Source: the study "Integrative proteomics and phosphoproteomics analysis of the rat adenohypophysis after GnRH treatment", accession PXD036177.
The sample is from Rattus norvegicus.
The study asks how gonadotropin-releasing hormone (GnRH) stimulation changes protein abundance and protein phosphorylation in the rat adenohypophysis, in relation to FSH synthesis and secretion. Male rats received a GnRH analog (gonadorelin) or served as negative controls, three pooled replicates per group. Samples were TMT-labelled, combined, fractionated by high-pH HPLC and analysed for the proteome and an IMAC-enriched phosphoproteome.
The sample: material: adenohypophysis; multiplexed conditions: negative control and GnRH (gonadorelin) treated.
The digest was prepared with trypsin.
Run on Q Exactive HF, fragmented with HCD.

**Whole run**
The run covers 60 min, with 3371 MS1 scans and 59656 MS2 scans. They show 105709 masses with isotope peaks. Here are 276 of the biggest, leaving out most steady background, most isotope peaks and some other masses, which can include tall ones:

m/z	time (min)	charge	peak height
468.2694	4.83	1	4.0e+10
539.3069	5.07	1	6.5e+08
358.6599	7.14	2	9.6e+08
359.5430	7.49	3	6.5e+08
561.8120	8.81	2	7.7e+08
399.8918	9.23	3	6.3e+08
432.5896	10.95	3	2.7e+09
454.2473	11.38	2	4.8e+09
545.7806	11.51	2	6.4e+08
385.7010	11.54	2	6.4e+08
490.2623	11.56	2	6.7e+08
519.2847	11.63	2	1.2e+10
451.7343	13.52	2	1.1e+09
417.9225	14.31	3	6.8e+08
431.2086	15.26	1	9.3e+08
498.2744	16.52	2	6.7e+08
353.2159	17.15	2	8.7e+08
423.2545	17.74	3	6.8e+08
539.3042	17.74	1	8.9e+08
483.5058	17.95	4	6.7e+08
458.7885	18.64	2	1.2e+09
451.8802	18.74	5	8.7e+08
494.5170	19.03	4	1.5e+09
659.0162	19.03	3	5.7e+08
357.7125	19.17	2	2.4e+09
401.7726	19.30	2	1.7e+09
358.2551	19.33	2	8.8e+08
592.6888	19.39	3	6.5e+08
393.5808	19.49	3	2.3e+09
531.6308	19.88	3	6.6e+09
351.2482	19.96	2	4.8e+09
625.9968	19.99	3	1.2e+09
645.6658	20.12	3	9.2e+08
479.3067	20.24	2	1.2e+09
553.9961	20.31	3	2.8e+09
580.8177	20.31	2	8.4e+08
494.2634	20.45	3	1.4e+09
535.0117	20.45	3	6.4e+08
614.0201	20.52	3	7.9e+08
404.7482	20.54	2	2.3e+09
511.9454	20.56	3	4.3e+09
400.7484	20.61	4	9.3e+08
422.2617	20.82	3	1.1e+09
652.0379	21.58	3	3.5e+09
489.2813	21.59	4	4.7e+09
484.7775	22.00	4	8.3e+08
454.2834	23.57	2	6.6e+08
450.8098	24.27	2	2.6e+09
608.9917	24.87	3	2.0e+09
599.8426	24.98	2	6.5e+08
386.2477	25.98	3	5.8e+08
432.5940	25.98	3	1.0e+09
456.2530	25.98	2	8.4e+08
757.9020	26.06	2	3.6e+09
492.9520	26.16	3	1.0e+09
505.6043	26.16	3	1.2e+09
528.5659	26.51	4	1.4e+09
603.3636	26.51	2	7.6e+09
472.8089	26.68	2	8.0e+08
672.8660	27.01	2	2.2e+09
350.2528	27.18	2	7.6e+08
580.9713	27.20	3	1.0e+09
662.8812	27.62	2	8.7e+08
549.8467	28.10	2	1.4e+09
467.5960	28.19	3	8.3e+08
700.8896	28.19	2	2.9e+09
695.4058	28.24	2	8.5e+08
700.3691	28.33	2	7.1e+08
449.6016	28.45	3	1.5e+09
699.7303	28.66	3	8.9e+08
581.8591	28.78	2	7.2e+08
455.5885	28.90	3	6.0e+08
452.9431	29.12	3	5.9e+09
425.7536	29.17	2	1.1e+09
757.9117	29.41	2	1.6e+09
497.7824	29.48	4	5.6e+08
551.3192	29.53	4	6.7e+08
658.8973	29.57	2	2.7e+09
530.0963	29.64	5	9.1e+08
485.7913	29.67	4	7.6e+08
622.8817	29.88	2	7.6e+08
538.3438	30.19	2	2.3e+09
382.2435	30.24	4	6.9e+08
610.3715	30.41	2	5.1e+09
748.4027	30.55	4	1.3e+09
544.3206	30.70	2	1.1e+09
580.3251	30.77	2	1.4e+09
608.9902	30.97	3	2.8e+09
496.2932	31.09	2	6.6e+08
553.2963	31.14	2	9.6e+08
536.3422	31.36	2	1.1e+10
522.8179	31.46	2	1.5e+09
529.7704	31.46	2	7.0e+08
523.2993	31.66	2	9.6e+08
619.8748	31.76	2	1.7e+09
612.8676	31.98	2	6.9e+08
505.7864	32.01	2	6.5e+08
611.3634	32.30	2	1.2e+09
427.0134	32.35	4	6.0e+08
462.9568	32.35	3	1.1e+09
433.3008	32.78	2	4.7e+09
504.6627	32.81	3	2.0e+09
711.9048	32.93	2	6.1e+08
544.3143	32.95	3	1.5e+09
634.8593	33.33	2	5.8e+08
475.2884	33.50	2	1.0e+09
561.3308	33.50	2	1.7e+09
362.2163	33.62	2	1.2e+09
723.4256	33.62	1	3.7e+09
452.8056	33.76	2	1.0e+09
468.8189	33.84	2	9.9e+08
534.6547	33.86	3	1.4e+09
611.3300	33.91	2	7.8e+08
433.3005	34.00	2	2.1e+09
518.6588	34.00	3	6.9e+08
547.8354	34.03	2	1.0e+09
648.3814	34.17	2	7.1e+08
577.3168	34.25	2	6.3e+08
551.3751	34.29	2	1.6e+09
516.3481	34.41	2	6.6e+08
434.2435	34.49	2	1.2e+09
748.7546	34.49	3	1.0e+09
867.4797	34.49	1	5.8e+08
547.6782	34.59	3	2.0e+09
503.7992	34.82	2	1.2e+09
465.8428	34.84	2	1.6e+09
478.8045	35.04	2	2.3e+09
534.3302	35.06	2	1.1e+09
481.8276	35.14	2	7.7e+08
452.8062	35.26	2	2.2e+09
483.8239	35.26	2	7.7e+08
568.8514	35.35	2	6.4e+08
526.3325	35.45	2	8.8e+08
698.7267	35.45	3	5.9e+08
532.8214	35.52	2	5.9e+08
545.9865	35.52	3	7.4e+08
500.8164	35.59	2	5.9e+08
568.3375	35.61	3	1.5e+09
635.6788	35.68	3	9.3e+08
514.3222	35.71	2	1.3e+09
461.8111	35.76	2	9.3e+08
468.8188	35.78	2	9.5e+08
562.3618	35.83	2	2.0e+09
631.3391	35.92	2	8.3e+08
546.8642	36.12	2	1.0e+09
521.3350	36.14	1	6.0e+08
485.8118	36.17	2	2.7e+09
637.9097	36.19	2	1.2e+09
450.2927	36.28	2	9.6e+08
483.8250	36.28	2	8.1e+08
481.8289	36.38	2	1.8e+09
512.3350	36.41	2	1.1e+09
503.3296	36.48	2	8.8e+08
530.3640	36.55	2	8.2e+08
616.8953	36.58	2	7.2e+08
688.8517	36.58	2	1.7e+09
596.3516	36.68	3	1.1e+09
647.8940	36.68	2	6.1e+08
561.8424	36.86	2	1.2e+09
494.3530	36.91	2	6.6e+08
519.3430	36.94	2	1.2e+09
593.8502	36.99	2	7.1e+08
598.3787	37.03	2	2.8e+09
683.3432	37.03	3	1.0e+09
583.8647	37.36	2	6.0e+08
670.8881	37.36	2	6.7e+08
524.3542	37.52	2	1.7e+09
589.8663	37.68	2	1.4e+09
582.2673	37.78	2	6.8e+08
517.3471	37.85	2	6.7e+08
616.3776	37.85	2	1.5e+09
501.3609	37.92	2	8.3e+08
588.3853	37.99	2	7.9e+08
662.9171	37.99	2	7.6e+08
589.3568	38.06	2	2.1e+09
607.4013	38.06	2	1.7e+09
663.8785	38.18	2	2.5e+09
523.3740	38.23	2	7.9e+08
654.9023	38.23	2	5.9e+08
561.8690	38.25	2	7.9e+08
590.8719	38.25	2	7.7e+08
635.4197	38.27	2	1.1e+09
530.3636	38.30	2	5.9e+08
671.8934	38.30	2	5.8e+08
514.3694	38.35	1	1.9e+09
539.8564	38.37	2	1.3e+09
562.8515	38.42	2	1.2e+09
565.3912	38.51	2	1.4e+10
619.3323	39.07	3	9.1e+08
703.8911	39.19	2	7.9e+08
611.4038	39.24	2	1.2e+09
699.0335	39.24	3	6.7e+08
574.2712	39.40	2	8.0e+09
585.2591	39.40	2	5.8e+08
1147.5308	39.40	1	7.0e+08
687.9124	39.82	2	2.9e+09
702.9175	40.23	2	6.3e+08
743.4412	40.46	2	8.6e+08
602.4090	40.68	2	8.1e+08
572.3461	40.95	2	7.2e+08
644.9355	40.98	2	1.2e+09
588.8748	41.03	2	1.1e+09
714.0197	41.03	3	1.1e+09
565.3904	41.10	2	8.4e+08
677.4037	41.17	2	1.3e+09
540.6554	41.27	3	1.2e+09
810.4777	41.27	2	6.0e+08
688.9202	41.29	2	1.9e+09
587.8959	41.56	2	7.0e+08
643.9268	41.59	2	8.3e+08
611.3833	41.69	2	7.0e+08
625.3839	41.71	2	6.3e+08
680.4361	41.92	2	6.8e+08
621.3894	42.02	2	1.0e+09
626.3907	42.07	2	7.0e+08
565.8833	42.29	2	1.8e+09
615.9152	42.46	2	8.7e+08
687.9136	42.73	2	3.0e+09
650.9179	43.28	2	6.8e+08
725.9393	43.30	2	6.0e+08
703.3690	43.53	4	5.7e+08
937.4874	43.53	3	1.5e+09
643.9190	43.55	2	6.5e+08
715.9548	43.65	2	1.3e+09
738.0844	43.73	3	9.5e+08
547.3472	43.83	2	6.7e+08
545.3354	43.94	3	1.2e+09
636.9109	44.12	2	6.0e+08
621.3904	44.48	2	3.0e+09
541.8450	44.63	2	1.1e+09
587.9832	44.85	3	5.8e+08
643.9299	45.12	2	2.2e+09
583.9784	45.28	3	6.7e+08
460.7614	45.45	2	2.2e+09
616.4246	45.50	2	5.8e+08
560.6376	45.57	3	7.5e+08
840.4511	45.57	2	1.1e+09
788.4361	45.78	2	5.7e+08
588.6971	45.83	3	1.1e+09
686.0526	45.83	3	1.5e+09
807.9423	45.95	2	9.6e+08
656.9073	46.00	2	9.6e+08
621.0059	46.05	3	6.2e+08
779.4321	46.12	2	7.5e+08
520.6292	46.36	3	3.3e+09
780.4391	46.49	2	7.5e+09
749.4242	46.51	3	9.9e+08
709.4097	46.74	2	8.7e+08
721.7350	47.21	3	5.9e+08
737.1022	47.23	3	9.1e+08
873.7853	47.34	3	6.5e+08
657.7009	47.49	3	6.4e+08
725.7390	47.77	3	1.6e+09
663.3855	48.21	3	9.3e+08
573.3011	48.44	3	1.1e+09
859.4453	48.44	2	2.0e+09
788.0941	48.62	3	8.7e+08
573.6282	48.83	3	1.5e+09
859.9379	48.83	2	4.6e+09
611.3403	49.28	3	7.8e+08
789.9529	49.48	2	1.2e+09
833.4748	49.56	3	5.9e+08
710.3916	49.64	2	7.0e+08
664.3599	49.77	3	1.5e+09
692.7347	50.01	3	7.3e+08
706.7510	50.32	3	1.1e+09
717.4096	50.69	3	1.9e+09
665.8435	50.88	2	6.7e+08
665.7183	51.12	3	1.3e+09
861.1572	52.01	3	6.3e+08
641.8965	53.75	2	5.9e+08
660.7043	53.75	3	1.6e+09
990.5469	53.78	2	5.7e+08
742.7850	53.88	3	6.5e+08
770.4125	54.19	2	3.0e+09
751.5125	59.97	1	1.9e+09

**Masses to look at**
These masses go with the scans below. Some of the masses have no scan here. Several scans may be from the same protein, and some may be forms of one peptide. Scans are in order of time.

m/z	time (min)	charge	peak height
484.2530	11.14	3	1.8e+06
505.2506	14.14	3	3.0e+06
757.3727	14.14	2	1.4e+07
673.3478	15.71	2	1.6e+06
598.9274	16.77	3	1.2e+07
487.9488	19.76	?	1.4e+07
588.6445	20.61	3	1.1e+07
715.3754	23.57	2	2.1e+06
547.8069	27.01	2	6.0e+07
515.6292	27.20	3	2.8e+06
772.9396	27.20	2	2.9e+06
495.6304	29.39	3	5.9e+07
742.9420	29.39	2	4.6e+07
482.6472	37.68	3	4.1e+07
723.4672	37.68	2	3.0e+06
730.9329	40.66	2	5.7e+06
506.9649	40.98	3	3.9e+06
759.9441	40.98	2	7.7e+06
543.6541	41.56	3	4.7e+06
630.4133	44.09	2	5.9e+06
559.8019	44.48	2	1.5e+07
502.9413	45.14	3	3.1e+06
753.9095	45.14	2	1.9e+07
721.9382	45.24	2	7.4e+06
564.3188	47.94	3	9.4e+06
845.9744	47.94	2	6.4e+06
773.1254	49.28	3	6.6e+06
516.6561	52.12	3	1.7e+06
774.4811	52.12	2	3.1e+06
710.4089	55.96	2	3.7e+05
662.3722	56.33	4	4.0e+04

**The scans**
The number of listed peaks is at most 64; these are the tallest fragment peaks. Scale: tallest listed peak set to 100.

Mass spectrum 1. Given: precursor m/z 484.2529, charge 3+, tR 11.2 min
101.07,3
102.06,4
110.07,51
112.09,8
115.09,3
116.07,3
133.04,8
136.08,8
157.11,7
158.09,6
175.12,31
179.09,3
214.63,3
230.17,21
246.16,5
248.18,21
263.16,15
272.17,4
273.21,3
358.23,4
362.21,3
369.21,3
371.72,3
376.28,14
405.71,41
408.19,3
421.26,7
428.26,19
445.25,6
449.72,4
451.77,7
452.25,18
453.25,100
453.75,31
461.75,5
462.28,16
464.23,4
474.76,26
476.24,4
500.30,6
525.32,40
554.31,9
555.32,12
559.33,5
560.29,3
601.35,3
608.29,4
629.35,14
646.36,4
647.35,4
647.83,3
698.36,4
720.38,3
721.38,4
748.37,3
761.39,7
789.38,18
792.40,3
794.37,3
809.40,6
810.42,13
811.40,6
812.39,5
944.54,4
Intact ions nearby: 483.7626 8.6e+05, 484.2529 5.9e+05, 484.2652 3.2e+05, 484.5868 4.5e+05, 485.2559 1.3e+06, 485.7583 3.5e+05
Proposed peptides: {"[TMT6plex]-QAAEC[Carbamidomethyl]HPPVGR": "confident, 99%"}
Source protein: Cohesin subunit SA (Stag2, A0A0G2K4D9)
Fragment matches: 110.07 (imm H), 525.32 (y5), 175.12 (y1), 230.17 (intact tag), 428.26 (y4), 789.38 (b5), 263.16 (y5²⁺), 629.35 (b4), 112.09 (imm R-NH3), 133.04 (imm C(cam)), 157.11 (y1-H2O), 158.09 (y1-NH3), 358.23 (b1), 102.06 (imm E), 101.07 (imm Q), 601.35 (a4), 214.63 (y4²⁺)

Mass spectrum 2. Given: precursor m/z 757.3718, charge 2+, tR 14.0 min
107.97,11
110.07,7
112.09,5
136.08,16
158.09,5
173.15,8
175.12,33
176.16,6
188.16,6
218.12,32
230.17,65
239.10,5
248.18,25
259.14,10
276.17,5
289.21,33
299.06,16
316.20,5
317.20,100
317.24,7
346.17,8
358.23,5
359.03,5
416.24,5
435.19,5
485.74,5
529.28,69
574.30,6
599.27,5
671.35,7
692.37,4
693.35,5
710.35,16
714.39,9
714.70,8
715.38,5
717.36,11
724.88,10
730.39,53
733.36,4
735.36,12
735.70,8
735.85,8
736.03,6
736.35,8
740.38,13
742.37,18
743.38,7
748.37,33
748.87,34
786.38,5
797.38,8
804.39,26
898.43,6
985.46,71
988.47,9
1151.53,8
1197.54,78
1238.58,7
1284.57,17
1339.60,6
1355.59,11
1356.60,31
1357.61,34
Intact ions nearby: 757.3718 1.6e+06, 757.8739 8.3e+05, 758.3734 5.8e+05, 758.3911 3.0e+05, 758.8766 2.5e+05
Proposed peptides: {"[TMT6plex]-SPDSTSPSYSTR": "confident, 99%"}
Source protein: Trafficking protein particle complex subunit 12 (Trappc12, D3ZE49)
Fragment matches: 317.20 (b1), 1197.54 (y11), 985.46 (y9), 529.28 (b3), 230.17 (intact tag), 748.87 (precursor-NH3²⁺), 289.21 (a1), 175.12 (y1), 748.37 (precursor-H2O²⁺), 804.39 (b6), 136.08 (imm Y), 710.35 (y6), 717.36 (b5), 259.14 (y2-NH3), 988.47 (b8), 797.38 (y7), 346.17 (y3-NH3), 1151.53 (b9), 1238.58 (b10), 1339.60 (b11), 898.43 (y8), 599.27 (y11²⁺), 158.09 (y1-NH3), 276.17 (y2), 112.09 (imm R-NH3), 786.38 (b6-H2O), 435.19 (int. SPSY)

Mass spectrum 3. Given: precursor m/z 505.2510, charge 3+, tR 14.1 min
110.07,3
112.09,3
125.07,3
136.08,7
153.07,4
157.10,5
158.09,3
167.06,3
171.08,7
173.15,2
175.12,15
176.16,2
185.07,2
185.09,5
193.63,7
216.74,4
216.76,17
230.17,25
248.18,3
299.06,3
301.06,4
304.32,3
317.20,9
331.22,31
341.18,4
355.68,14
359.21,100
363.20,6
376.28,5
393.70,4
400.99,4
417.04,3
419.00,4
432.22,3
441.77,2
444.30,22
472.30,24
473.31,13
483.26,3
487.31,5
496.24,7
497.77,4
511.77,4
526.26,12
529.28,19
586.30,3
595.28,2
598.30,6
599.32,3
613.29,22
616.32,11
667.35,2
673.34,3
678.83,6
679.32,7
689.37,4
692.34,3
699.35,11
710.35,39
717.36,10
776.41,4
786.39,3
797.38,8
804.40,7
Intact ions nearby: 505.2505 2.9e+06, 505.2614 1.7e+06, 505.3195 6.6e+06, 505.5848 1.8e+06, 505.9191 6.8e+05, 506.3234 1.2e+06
The same neutral mass as scan 2, in a different charge state and at about the same time. Shared peaks include scan 2's b1, b3, b5, b6, y1, y6 and y7.
Proposed peptides: {"[TMT6plex]-SPDSTSPSYSTR": "confident, 99%"}
Source protein: Trafficking protein particle complex subunit 12 (Trappc12, D3ZE49)
Fragment matches: 710.35 (y6), 230.17 (intact tag), 613.29 (y5), 529.28 (b3), 175.12 (y1), 355.68 (y6²⁺), 526.26 (y4), 699.35 (b5-H2O), 616.32 (b4), 717.36 (b5), 317.20 (b1), 797.38 (y7), 804.40 (b6), 136.08 (imm Y), 598.30 (b4-H2O), 363.20 (y3), 689.37 (a5), 786.39 (b6-H2O), 692.34 (y6-H2O), 158.09 (y1-NH3), 112.09 (imm R-NH3), 595.28 (y5-H2O)

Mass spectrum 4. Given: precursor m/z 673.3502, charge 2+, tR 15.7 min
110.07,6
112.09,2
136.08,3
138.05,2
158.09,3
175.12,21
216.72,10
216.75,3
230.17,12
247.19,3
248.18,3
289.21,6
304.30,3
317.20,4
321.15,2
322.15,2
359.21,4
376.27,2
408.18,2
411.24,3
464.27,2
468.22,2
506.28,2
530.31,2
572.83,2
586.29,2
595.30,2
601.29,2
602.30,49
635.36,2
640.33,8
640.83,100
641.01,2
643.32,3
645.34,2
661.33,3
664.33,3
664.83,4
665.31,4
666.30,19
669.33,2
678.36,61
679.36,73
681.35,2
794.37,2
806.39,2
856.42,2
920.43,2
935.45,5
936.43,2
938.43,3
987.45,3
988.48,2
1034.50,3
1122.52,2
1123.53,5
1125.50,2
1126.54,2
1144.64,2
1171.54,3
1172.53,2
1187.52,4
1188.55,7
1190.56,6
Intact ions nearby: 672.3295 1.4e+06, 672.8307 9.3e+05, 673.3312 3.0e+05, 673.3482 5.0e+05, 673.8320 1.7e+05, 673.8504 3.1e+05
Proposed peptides: {"[TMT6plex]-EFYHEVHR": "likely, 80%", "something unlisted": "unlikely, 20%"}
Source protein: Pre-mRNA-processing-splicing factor 8 (Prpf8, G3V6H2), if the peptide is right
Fragment matches: 175.12 (y1), 110.07 (imm H), 935.45 (b5), 664.83 (precursor-NH3²⁺), 359.21 (b1), 987.45 (y7), 1034.50 (b6), 411.24 (y3), 1171.54 (b7), 664.33 (precursor-H2O²⁺), 158.09 (y1-NH3), 136.08 (imm Y), 468.22 (b5²⁺), 506.28 (b2), 806.39 (b4), 669.33 (b3), 112.09 (imm R-NH3), 586.29 (b7²⁺)

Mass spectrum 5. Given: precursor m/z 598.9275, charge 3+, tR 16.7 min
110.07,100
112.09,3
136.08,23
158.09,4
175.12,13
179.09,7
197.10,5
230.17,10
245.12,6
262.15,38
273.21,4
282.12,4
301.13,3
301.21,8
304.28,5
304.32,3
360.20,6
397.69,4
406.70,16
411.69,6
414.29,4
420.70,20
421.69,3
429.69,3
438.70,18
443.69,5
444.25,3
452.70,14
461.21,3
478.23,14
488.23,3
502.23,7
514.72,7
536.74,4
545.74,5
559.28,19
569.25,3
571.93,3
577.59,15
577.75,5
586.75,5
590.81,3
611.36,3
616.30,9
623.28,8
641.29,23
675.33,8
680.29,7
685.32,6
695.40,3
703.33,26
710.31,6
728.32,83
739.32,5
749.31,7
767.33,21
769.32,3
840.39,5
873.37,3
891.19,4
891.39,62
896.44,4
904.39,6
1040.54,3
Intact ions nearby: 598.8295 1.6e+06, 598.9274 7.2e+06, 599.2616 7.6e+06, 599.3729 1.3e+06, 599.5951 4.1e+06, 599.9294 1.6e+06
Proposed peptides: none found

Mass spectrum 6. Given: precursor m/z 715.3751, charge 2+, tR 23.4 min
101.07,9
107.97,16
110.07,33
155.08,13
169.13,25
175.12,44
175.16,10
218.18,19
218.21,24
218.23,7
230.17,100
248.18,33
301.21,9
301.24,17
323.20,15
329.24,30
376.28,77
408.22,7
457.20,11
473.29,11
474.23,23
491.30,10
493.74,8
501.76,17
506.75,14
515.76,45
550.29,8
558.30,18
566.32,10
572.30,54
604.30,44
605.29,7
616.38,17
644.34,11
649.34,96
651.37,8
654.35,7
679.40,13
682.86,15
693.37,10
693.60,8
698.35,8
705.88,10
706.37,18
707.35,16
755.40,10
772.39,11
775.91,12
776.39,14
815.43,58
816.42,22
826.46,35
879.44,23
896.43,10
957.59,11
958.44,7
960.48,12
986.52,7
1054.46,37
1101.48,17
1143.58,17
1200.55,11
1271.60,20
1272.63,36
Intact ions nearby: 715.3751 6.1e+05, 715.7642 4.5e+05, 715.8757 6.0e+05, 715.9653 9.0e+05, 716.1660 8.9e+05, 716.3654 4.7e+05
Proposed peptides: {"[TMT6plex]-VC[Carbamidomethyl]DATYDK[TMT6plex]": "confident, 99%"}
Source protein: Protein tyrosine phosphatase type IVA 2 (Ptp4a2, Q6P9X4)
Fragment matches: 230.17 (intact tag), 376.28 (y1), 604.30 (b3), 1054.46 (b7), 826.46 (y5), 329.24 (b1), 706.37 (precursor-H2O²⁺), 301.24 (a1), 776.39 (b5), 473.29 (y2-H2O), 491.30 (y2), 755.40 (y4), 654.35 (y3)

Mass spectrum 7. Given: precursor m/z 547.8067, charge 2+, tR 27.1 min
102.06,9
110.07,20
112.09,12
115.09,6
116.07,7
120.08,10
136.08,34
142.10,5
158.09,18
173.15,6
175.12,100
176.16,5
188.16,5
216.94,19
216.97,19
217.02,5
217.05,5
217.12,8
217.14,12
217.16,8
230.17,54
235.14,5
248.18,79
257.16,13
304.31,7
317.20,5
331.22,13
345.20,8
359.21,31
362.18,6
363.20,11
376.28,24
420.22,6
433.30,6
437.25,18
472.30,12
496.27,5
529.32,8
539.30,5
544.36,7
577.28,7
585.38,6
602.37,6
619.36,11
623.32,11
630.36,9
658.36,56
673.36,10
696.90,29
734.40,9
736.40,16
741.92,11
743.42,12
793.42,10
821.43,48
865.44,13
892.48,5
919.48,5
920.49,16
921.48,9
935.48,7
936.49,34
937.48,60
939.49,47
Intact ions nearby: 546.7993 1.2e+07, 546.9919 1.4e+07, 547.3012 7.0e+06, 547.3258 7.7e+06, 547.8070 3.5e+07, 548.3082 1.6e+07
Proposed peptides: {"[TMT6plex]-EIGEYVR": "confident, 99%"}
Source protein: H/ACA ribonucleoprotein complex subunit DKC1 (Dkc1, P40615)
Fragment matches: 175.12 (y1), 658.36 (b4), 230.17 (intact tag), 821.43 (b5), 136.08 (imm Y), 359.21 (b1), 158.09 (y1-NH3), 437.25 (y3), 920.49 (b6), 736.40 (y6), 331.22 (a1), 257.16 (y2-NH3), 472.30 (b2), 112.09 (imm R-NH3), 623.32 (y5), 102.06 (imm E), 630.36 (a4), 529.32 (b3), 420.22 (y3-NH3), 539.30 (precursor-NH3²⁺)

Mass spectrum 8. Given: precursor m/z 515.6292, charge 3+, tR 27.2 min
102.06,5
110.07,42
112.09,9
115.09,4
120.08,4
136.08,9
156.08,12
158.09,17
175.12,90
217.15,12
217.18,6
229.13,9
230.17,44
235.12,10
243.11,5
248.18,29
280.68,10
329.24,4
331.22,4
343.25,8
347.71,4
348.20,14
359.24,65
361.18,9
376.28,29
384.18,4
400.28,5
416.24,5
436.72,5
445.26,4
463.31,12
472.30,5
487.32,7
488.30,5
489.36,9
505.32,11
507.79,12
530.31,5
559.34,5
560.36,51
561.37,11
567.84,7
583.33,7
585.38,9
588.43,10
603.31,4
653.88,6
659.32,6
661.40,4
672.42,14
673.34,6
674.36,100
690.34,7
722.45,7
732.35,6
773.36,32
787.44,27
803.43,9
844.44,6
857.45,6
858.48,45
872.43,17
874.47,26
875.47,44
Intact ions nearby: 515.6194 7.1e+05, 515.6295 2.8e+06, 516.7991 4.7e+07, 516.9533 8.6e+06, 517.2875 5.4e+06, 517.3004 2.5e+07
Proposed peptides: {"[TMT6plex]-DEQGNVLPSK[TMT6plex]": "confident, 99%"}
Source protein: Aldo-keto reductase family 1 member B10 (Akr1b10, G3V786)
Fragment matches: 560.36 (y3), 230.17 (intact tag), 773.36 (b5), 376.28 (y1), 872.43 (b6), 463.31 (y2), 280.68 (y3²⁺), 659.32 (b4), 844.44 (a6), 472.30 (y7²⁺), 102.06 (imm E)

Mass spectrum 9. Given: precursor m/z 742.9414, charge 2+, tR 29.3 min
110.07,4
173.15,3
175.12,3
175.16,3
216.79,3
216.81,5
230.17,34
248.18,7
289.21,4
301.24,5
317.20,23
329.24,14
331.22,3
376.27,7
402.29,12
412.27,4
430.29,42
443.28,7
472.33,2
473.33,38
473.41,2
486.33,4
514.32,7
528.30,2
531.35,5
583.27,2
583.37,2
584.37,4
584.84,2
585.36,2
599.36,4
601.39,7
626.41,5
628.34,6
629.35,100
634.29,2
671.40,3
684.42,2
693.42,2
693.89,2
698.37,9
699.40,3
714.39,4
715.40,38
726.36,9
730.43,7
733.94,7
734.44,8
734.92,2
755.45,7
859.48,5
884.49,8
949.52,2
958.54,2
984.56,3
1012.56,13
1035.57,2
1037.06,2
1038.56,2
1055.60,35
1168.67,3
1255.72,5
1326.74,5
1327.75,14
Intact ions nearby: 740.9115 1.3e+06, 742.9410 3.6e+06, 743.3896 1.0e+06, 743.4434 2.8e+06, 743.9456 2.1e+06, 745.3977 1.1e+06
Proposed peptides: {"[TMT6plex]-SLPVEEQPK[TMT6plex]": "confident, 99%"}
Source protein: Pre-mRNA-processing-splicing factor 8 (Prpf8, G3V6H2)
Fragment matches: 430.29 (b2), 473.33 (y2), 1055.60 (y7), 230.17 (intact tag), 317.20 (b1), 1012.56 (b7), 402.29 (a2), 884.49 (b6), 734.44 (precursor-H2O²⁺ M+1), 733.94 (precursor-H2O²⁺), 376.27 (y1), 730.43 (y4), 601.39 (y3), 755.45 (b5), 859.48 (y5), 626.41 (b4), 584.37 (y3-NH3), 412.27 (b2-H2O), 289.21 (a1), 1168.67 (y8), 984.56 (a7), 958.54 (y6), 528.30 (y7²⁺), 583.37 (y3-H2O), 583.27 (int. PVEEQ), 584.84 (y8²⁺), 1038.56 (y7-NH3)

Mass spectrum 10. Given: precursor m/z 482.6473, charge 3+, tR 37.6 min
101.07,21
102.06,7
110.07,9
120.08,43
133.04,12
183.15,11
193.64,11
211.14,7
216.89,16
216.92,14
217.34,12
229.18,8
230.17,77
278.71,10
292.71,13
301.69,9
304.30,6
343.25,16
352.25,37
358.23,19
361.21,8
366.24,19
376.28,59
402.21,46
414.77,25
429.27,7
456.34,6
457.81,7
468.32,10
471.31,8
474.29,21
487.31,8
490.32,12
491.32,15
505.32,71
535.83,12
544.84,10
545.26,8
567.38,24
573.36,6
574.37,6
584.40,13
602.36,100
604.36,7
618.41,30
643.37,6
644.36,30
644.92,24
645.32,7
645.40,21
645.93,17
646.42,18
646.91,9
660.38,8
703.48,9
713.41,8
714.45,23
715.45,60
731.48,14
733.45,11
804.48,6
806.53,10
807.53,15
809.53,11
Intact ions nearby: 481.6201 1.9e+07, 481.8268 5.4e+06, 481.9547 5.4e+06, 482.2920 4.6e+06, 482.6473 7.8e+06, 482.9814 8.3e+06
Proposed peptides: {"[TMT6plex]-RVVFPLEK[TMT6plex]": "confident, 99%"}
Source protein: H/ACA ribonucleoprotein complex subunit DKC1 (Dkc1, P40615)
Fragment matches: 230.17 (intact tag), 505.32 (y2), 715.45 (y4), 376.28 (y1), 120.08 (imm F), 618.41 (y3), 414.77 (b5²⁺), 567.38 (b3-NH3), 714.45 (b4-NH3), 366.24 (b4²⁺), 358.23 (y4²⁺), 731.48 (b4), 292.71 (b3²⁺), 584.40 (b3), 535.83 (b7²⁺), 193.64 (b1²⁺), 468.32 (b2-NH3), 703.48 (a4), 471.31 (b6²⁺), 487.31 (y2-H2O), 102.06 (imm E)

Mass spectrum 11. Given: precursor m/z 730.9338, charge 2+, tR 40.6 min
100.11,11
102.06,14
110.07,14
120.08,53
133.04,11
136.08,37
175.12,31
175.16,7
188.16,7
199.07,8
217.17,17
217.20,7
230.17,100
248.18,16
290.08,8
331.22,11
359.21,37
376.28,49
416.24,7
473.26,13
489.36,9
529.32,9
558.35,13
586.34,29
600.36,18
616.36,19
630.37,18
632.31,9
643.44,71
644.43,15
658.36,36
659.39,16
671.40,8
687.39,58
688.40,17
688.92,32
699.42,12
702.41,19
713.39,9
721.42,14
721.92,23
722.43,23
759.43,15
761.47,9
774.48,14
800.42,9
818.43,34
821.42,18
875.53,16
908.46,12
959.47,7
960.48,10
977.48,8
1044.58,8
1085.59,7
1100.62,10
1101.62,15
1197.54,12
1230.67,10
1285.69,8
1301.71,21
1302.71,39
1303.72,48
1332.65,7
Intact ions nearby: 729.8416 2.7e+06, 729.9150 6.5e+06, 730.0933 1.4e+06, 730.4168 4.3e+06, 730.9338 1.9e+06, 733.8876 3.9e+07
Proposed peptides: {"[TMT6plex]-ENLTMPGLK[TMT6plex]": "confident, 99%"}
Source protein: Trafficking protein particle complex subunit 12 (Trappc12, D3ZE49)
Fragment matches: 230.17 (intact tag), 643.44 (y4), 687.39 (b4), 376.28 (y1), 359.21 (b1), 818.43 (b5), 586.34 (b3), 722.43 (precursor-NH3²⁺), 721.92 (precursor-H2O²⁺), 659.39 (a4), 875.53 (y6), 102.06 (imm E), 774.48 (y5), 473.26 (b2), 558.35 (a3), 331.22 (a1), 489.36 (y2), 800.42 (b5-H2O), 1085.59 (b8)

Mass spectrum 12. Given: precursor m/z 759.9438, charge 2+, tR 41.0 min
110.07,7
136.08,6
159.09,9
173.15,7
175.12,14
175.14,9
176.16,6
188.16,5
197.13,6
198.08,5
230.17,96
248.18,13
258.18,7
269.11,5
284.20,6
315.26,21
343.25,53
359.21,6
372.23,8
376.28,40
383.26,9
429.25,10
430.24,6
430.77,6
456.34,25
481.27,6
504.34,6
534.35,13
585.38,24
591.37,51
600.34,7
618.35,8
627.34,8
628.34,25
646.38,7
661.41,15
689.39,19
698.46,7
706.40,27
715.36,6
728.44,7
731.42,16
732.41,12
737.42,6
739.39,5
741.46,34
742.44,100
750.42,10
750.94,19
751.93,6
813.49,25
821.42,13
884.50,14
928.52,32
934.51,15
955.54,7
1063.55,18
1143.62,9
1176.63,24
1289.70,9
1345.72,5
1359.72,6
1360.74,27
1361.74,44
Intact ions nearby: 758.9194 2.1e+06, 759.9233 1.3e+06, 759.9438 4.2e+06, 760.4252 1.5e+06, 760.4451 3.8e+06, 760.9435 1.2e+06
Proposed peptides: {"[TMT6plex]-LIELDDSQK[TMT6plex]": "confident, 99%"}
Source protein: DENN domain containing 4C (Dennd4c, A0ABK0L1E9)
Fragment matches: 230.17 (intact tag), 343.25 (b1), 591.37 (y3), 376.28 (y1), 928.52 (b6), 706.40 (y4), 813.49 (b5), 456.34 (b2), 585.38 (b3), 1176.63 (y8), 315.26 (a1), 750.94 (precursor-H2O²⁺), 1063.55 (y7), 934.51 (y6), 821.42 (y5), 1143.62 (b8), 698.46 (b4), 504.34 (y2)

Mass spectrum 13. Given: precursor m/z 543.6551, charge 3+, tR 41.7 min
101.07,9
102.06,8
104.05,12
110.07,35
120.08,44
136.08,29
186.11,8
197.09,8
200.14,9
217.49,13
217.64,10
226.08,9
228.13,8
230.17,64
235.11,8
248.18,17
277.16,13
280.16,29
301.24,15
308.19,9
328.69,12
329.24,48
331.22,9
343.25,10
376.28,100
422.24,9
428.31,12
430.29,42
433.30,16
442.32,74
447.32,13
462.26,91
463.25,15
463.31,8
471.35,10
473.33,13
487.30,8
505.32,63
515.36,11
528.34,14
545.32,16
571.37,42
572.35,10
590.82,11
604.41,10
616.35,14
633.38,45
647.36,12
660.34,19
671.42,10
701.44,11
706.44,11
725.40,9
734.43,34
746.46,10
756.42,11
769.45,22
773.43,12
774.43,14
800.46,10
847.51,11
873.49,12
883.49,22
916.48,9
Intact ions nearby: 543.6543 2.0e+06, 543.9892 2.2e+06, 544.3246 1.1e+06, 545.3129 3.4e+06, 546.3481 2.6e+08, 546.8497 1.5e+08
Proposed peptides: {"[TMT6plex]-TMPPINLQEK[TMT6plex]": "confident, 99%"}
Source protein: Enhancer of mRNA-decapping protein 4 (Edc4, Q3ZAV8)
Fragment matches: 376.28 (y1), 462.26 (b2), 230.17 (intact tag), 505.32 (y2), 633.38 (y3), 883.49 (b6), 769.45 (b5), 616.35 (y3-NH3), 104.05 (imm M), 746.46 (y4), 101.07 (imm Q), 331.22 (b1), 308.19 (y3-H2O²⁺), 422.24 (y5-NH3²⁺), 102.06 (imm E), 487.30 (y6²⁺)

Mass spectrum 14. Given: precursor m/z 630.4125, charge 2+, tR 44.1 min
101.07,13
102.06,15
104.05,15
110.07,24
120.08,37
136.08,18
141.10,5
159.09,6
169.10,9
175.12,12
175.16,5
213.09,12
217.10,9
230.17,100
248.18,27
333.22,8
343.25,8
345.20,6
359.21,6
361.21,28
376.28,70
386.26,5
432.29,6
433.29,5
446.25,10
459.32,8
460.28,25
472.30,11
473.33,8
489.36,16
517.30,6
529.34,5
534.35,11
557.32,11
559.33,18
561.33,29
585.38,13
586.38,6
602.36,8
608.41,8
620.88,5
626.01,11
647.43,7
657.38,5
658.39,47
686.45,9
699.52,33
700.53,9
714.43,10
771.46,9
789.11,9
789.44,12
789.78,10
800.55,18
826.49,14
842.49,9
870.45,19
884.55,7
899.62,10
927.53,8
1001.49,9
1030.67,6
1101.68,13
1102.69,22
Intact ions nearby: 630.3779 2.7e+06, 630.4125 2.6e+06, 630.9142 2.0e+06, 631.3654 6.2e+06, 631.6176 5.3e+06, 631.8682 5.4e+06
Proposed peptides: {"[TMT6plex]-MVTPLIK[TMT6plex]": "confident, 99%"}
Source protein: CDP-diacylglycerol--glycerol-3-phosphate 3-phosphatidyltransferase (Pgs1, A6HL41)
Fragment matches: 230.17 (intact tag), 376.28 (y1), 561.33 (b3), 361.21 (b1), 460.28 (b2), 800.55 (y5), 489.36 (y2), 104.05 (imm M), 899.62 (y6), 771.46 (b5), 333.22 (a1), 884.55 (b6), 432.29 (a2)

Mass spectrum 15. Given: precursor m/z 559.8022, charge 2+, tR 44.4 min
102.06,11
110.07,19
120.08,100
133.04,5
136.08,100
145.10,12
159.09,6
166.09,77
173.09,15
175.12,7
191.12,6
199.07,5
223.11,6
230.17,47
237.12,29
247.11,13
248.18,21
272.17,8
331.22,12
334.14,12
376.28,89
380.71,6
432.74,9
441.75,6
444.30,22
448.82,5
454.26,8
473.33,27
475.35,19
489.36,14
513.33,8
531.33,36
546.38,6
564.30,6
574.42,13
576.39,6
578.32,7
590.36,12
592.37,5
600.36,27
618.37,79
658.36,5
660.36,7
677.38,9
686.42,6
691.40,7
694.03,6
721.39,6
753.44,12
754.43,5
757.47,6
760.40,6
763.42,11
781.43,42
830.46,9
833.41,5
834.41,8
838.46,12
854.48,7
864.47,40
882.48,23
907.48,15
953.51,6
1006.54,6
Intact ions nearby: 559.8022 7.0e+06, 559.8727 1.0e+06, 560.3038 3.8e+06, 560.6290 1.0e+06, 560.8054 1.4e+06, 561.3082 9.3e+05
Proposed peptides: {"[TMT6plex]-TISSYTAF": "confident, 99%"}
Source protein: Pre-mRNA-processing-splicing factor 8 (Prpf8, G3V6H2)
Fragment matches: 136.08 (imm Y), 120.08 (imm F), 618.37 (b4), 166.09 (y1), 230.17 (intact tag), 781.43 (b5), 864.47 (b6-H2O), 531.33 (b3), 237.12 (y2), 600.36 (b4-H2O), 882.48 (b6), 444.30 (b2), 173.09 (int. TA), 753.44 (a5), 145.10 (int. TA-CO), 331.22 (b1), 763.42 (b5-H2O), 513.33 (b3-H2O), 953.51 (b7)

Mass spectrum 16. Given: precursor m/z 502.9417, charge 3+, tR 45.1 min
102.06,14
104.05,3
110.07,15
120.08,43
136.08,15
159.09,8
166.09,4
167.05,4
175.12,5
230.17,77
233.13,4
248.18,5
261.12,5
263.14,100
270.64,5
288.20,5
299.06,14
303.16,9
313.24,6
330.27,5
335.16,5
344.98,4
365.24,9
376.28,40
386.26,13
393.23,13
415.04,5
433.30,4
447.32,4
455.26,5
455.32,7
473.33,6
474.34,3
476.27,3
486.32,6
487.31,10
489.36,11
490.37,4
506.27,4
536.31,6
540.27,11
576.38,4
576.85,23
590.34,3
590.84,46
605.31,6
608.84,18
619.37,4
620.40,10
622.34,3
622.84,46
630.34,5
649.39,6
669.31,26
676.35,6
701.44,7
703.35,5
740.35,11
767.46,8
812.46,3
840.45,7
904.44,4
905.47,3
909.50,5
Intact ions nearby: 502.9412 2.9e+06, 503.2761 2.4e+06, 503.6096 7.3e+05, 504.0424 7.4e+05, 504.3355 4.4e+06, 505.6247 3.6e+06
Proposed peptides: {"[TMT6plex]-YM[Oxidation]EAFK[TMT6plex]PF": "confident, 99%"}
Source protein: Importin subunit beta-1 (Kpnb1, P52296)
Fragment matches: 263.14 (y2), 230.17 (intact tag), 622.84 (b6²⁺), 120.08 (imm F), 669.31 (b3), 136.08 (imm Y), 102.06 (imm E), 393.23 (b1), 740.35 (b4), 540.27 (b2), 620.40 (y3), 365.24 (a1), 767.46 (y4), 676.35 (b4-CH4SO), 605.31 (b3-CH4SO), 166.09 (y1), 476.27 (b2-CH4SO), 104.05 (imm M)

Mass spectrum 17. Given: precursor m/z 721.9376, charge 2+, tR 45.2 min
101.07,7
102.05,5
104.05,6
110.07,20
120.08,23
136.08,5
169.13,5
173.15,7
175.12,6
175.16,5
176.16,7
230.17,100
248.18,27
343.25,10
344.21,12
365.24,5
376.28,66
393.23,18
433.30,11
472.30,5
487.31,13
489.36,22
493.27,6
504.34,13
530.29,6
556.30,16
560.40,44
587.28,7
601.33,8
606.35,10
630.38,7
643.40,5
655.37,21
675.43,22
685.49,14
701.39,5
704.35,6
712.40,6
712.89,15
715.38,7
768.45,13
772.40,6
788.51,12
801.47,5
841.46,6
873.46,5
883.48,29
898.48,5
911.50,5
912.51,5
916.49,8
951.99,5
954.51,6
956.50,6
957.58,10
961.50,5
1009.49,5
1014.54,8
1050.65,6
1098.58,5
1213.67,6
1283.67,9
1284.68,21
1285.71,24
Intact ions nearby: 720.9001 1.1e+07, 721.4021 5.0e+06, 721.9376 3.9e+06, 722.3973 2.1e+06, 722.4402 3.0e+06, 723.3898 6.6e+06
Proposed peptides: {"[TMT6plex]-YYVLN[Deamidated]ALK[TMT6plex]": "confident, 99%"}
Source protein: Pre-mRNA-processing-splicing factor 8 (Prpf8, G3V6H2)
Fragment matches: 230.17 (intact tag), 376.28 (y1), 560.40 (y3), 883.48 (b5), 675.43 (y4), 489.36 (y2), 655.37 (b3), 393.23 (b1), 556.30 (b2), 768.45 (b4), 788.51 (y5), 1050.65 (y7), 954.51 (b6), 136.08 (imm Y), 365.24 (a1)

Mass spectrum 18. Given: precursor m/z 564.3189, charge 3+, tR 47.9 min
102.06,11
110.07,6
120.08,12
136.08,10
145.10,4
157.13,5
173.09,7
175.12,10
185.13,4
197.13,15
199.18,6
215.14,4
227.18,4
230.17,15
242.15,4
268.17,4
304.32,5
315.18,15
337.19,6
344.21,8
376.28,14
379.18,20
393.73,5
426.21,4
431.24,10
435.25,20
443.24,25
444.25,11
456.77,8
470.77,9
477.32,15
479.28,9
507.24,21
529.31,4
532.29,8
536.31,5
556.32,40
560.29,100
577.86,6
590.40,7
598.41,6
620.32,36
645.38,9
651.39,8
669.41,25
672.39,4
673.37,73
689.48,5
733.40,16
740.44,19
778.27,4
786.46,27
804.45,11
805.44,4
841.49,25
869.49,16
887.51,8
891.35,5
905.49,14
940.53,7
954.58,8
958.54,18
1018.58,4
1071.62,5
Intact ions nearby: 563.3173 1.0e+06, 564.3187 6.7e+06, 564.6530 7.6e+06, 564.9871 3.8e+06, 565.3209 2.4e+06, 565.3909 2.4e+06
Proposed peptides: {"[TMT6plex]-SNEILTAIIQGM[Oxidation]R": "confident, 99%"}
Source protein: Importin subunit beta-1 (Kpnb1, P52296)
Fragment matches: 560.29 (b3), 673.37 (b4), 556.32 (y5-CH4SO), 620.32 (y5), 786.46 (b5), 669.41 (y6-CH4SO), 443.24 (y4-CH4SO), 841.49 (y8-CH4SO), 507.24 (y4), 379.18 (y3), 740.44 (y7-CH4SO), 958.54 (b7), 733.40 (y6), 869.49 (b6-H2O), 315.18 (y3-CH4SO), 197.13 (int. LT-H2O), 230.17 (intact tag), 905.49 (y8), 804.45 (y7), 102.06 (imm E), 431.24 (b2), 175.12 (y1), 645.38 (a4), 532.29 (a3), 887.51 (b6), 940.53 (b7-H2O), 173.09 (int. TA), 199.18 (int. IL-CO), 1071.62 (b8), 157.13 (int. AI-CO), 145.10 (int. TA-CO), 1018.58 (y9), 215.14 (int. LT), 185.13 (int. AI), 227.18 (int. IL), 242.15 (int. IQ)

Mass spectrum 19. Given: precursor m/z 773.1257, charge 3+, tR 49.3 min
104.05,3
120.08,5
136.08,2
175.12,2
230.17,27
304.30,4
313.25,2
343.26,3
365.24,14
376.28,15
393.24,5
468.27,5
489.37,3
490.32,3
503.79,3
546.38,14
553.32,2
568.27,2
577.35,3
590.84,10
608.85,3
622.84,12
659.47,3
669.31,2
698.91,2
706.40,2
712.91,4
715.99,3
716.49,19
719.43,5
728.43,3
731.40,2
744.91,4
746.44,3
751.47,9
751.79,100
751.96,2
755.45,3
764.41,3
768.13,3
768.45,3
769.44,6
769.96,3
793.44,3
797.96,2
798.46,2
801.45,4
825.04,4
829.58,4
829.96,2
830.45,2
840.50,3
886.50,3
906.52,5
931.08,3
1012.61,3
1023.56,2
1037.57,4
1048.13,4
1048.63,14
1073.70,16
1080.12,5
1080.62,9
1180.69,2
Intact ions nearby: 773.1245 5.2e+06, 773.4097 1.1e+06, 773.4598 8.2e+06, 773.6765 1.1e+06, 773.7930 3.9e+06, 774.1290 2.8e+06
Compared with scan 16, the neutral mass is about 810.55 Da heavier. Recurring here: scan 16's b1, b3 and b6²⁺. Moved by the same mass: that scan's y2 to 1073.70 (y8 here).
Proposed peptides: {"[TMT6plex]-YM[Oxidation]EAFK[TMT6plex]PFLGIGLK[TMT6plex]": "confident, 99%"}
Source protein: Importin subunit beta-1 (Kpnb1, P52296)
Fragment matches: 751.79 (precursor-CH4SO³⁺), 230.17 (intact tag), 716.49 (y5), 1073.70 (y8), 376.28 (y1), 365.24 (a1), 546.38 (y3), 622.84 (b6²⁺), 120.08 (imm F), 393.24 (b1), 829.58 (y6), 801.45 (b9²⁺), 825.04 (y11²⁺), 744.91 (b8²⁺), 659.47 (y4), 715.99 (y9²⁺), 104.05 (imm M), 489.37 (y2), 886.50 (b11²⁺), 669.31 (b3), 829.96 (b10²⁺), 136.08 (imm Y)

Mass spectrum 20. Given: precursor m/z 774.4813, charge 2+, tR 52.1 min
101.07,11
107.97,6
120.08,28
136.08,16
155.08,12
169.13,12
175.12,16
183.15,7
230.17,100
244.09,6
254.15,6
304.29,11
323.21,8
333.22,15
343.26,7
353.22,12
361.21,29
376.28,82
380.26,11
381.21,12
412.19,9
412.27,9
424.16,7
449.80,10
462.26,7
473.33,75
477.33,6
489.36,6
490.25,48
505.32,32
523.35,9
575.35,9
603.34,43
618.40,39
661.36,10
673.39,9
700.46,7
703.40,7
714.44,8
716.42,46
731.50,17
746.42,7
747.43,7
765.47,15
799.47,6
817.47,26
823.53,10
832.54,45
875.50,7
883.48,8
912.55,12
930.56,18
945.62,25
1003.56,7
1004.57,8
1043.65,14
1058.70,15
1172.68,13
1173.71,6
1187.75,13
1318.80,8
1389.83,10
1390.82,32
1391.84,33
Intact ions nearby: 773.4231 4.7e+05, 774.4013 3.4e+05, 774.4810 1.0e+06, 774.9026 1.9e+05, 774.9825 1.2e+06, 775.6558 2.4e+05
Proposed peptides: {"[TMT6plex]-MELITILEK[TMT6plex]": "confident, 99%"}
Source protein: Importin subunit beta-1 (Kpnb1, P52296)
Fragment matches: 230.17 (intact tag), 376.28 (y1), 490.25 (b2), 716.42 (b4), 832.54 (y5), 603.34 (b3), 618.40 (y3), 505.32 (y2), 361.21 (b1), 817.47 (b5), 945.62 (y6), 930.56 (b6), 1058.70 (y7), 765.47 (precursor-H2O²⁺), 333.22 (a1), 1043.65 (b7), 1187.75 (y8), 1172.68 (b8), 912.55 (b6-H2O), 462.26 (a2)

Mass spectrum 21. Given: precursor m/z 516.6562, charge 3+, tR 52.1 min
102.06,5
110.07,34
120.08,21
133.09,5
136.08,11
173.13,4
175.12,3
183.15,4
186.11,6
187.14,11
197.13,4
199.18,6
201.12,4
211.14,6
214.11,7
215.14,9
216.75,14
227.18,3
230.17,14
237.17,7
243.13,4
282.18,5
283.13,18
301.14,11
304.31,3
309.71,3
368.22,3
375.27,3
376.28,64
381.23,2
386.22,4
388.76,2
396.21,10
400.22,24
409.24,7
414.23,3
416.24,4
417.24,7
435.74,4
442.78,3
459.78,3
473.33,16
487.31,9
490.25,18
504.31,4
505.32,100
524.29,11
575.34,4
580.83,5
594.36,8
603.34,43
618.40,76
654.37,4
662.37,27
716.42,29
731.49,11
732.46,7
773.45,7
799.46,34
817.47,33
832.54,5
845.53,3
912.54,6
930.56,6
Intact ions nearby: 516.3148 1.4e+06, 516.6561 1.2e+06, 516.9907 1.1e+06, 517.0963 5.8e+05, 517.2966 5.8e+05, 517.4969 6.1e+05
Same neutral mass as scan 20, at another charge and at about the same time. Recurring here: that scan's b3, b4, b5, b6, y1, y2, y3 and y5.
Proposed peptides: {"[TMT6plex]-MELITILEK[TMT6plex]": "confident, 99%"}
Source protein: Importin subunit beta-1 (Kpnb1, P52296)
Fragment matches: 505.32 (y2), 618.40 (y3), 376.28 (y1), 603.34 (b3), 799.46 (b5-H2O), 817.47 (b5), 716.42 (b4), 490.25 (b2), 230.17 (intact tag), 731.49 (y4), 187.14 (int. IT-CO), 215.14 (int. IT), 487.31 (y2-H2O), 912.54 (b6-H2O), 199.18 (int. LI-CO), 930.56 (b6), 832.54 (y5), 102.06 (imm E), 243.13 (int. EL), 197.13 (int. IT-H2O), 575.34 (a3), 227.18 (int. LI), 309.71 (y3²⁺)

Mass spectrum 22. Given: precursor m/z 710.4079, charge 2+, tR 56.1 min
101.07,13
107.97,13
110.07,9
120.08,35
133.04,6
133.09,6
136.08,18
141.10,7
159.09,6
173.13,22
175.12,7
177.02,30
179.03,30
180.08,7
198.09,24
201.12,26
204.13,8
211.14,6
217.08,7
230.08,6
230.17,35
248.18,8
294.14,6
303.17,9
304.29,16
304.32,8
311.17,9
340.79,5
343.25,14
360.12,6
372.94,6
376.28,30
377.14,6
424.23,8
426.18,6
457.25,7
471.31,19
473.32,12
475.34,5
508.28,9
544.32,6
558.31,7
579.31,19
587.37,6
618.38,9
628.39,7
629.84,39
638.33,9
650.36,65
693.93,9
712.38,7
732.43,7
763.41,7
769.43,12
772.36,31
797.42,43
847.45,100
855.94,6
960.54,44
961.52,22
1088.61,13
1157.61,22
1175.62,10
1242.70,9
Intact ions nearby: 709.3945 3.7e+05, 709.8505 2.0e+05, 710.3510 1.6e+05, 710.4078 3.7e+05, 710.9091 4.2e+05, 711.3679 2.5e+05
Proposed peptides: {"[TMT6plex]-IQFNDLQSLL": "confident, 99%"}
Source protein: Importin subunit beta-1 (Kpnb1, P52296)
Fragment matches: 847.45 (b5), 960.54 (b6), 120.08 (imm F), 230.17 (intact tag), 1157.61 (b8-H2O), 471.31 (b2), 343.25 (b1), 101.07 (imm Q), 1088.61 (b7), 1175.62 (b8), 618.38 (b3), 732.43 (b4)

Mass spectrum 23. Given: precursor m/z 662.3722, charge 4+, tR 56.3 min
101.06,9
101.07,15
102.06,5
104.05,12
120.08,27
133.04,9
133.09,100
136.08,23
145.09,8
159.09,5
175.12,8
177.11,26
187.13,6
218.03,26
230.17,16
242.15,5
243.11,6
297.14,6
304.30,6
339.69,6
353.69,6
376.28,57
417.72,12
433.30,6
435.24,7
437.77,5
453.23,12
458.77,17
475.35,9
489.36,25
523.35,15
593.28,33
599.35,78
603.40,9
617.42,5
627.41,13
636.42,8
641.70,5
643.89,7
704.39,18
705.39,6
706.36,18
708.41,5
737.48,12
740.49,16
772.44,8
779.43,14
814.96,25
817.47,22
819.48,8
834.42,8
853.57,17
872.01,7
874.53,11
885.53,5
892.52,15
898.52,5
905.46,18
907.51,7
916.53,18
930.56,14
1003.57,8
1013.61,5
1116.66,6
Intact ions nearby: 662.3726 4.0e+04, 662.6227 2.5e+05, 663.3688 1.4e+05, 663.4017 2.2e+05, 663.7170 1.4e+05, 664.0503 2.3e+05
Proposed peptides: {"[TMT6plex]-TDM[Oxidation]IQALGGVEGILEHTLFK[TMT6plex]": "confident, 99%"}
Source protein: Pre-mRNA-processing-splicing factor 8 (Prpf8, G3V6H2)
Fragment matches: 376.28 (y1), 593.28 (b3), 120.08 (imm F), 814.96 (y13²⁺), 706.36 (b4), 905.46 (b6), 230.17 (intact tag), 523.35 (y2), 101.07 (imm Q), 737.48 (y4), 104.05 (imm M), 874.53 (y5), 636.42 (y3), 1003.57 (y6), 834.42 (b5), 643.89 (y9²⁺), 1116.66 (y7), 242.15 (int. ALG), 102.06 (imm E), 708.41 (y10²⁺), 437.77 (y5²⁺), 898.52 (y15-NH3²⁺)

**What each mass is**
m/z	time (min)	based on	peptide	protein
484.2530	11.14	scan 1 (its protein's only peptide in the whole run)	[TMT6plex]-QAAEC[Carbamidomethyl]HPPVGR	Stag2 (rests on one peptide)
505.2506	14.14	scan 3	[TMT6plex]-SPDSTSPSYSTR	Trappc12
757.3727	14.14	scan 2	[TMT6plex]-SPDSTSPSYSTR	Trappc12
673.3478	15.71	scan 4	[TMT6plex]-EFYHEVHR (uncertain)	Prpf8, if the peptide is right
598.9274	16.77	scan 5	unlabelled	-
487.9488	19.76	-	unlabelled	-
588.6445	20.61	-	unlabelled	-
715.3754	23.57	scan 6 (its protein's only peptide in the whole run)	[TMT6plex]-VC[Carbamidomethyl]DATYDK[TMT6plex]	Ptp4a2 (rests on one peptide)
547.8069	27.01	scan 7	[TMT6plex]-EIGEYVR	Dkc1
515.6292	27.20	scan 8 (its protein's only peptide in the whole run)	[TMT6plex]-DEQGNVLPSK[TMT6plex]	Akr1b10 (rests on one peptide)
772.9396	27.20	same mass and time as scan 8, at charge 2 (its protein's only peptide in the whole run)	[TMT6plex]-DEQGNVLPSK[TMT6plex]	Akr1b10 (rests on one peptide)
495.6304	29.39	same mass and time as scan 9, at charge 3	[TMT6plex]-SLPVEEQPK[TMT6plex]	Prpf8
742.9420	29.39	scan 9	[TMT6plex]-SLPVEEQPK[TMT6plex]	Prpf8
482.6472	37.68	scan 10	[TMT6plex]-RVVFPLEK[TMT6plex]	Dkc1
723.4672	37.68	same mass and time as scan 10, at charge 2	[TMT6plex]-RVVFPLEK[TMT6plex]	Dkc1
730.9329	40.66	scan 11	[TMT6plex]-ENLTMPGLK[TMT6plex]	Trappc12
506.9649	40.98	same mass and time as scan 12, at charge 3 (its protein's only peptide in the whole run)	[TMT6plex]-LIELDDSQK[TMT6plex]	Dennd4c (rests on one peptide)
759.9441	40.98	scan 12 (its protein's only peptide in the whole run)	[TMT6plex]-LIELDDSQK[TMT6plex]	Dennd4c (rests on one peptide)
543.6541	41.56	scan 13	[TMT6plex]-TMPPINLQEK[TMT6plex]	Edc4
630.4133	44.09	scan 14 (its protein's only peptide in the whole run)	[TMT6plex]-MVTPLIK[TMT6plex]	Pgs1 (rests on one peptide)
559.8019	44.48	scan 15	[TMT6plex]-TISSYTAF	Prpf8
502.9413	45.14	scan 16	[TMT6plex]-YM[Oxidation]EAFK[TMT6plex]PF	Kpnb1
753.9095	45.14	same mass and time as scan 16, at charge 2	[TMT6plex]-YM[Oxidation]EAFK[TMT6plex]PF	Kpnb1
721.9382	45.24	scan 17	[TMT6plex]-YYVLN[Deamidated]ALK[TMT6plex]	Prpf8
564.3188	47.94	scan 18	[TMT6plex]-SNEILTAIIQGM[Oxidation]R	Kpnb1
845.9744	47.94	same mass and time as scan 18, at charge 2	[TMT6plex]-SNEILTAIIQGM[Oxidation]R	Kpnb1
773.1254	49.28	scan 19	[TMT6plex]-YM[Oxidation]EAFK[TMT6plex]PFLGIGLK[TMT6plex]	Kpnb1
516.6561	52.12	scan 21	[TMT6plex]-MELITILEK[TMT6plex]	Kpnb1
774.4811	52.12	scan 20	[TMT6plex]-MELITILEK[TMT6plex]	Kpnb1
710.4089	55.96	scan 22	[TMT6plex]-IQFNDLQSLL	Kpnb1
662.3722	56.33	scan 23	[TMT6plex]-TDM[Oxidation]IQALGGVEGILEHTLFK[TMT6plex]	Prpf8

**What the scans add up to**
- Scans 2, 3 and 11: 2 peptides of Trafficking protein particle complex subunit 12 (Trappc12, D3ZE49). These scans cover residues 309-320 and 398-406 of its 798 residues.
- Scans 7 and 10: 2 peptides of H/ACA ribonucleoprotein complex subunit DKC1 (Dkc1, P40615). These scans cover residues 83-89 and 285-292 of its 509 residues.
- Scans 9, 15, 17 and 23: 4 peptides of Pre-mRNA-processing-splicing factor 8 (Prpf8, G3V6H2). These scans cover residues 453-460, 1472-1491, 1851-1859 and 1926-1933 of its 2335 residues. Scan 4 may belong here too.
- Scans 16, 18, 19, 20, 21 and 22: 5 peptides of Importin subunit beta-1 (Kpnb1, P52296). These scans cover residues 1-9, 169-181, 574-583 and 645-658 of its 875 residues.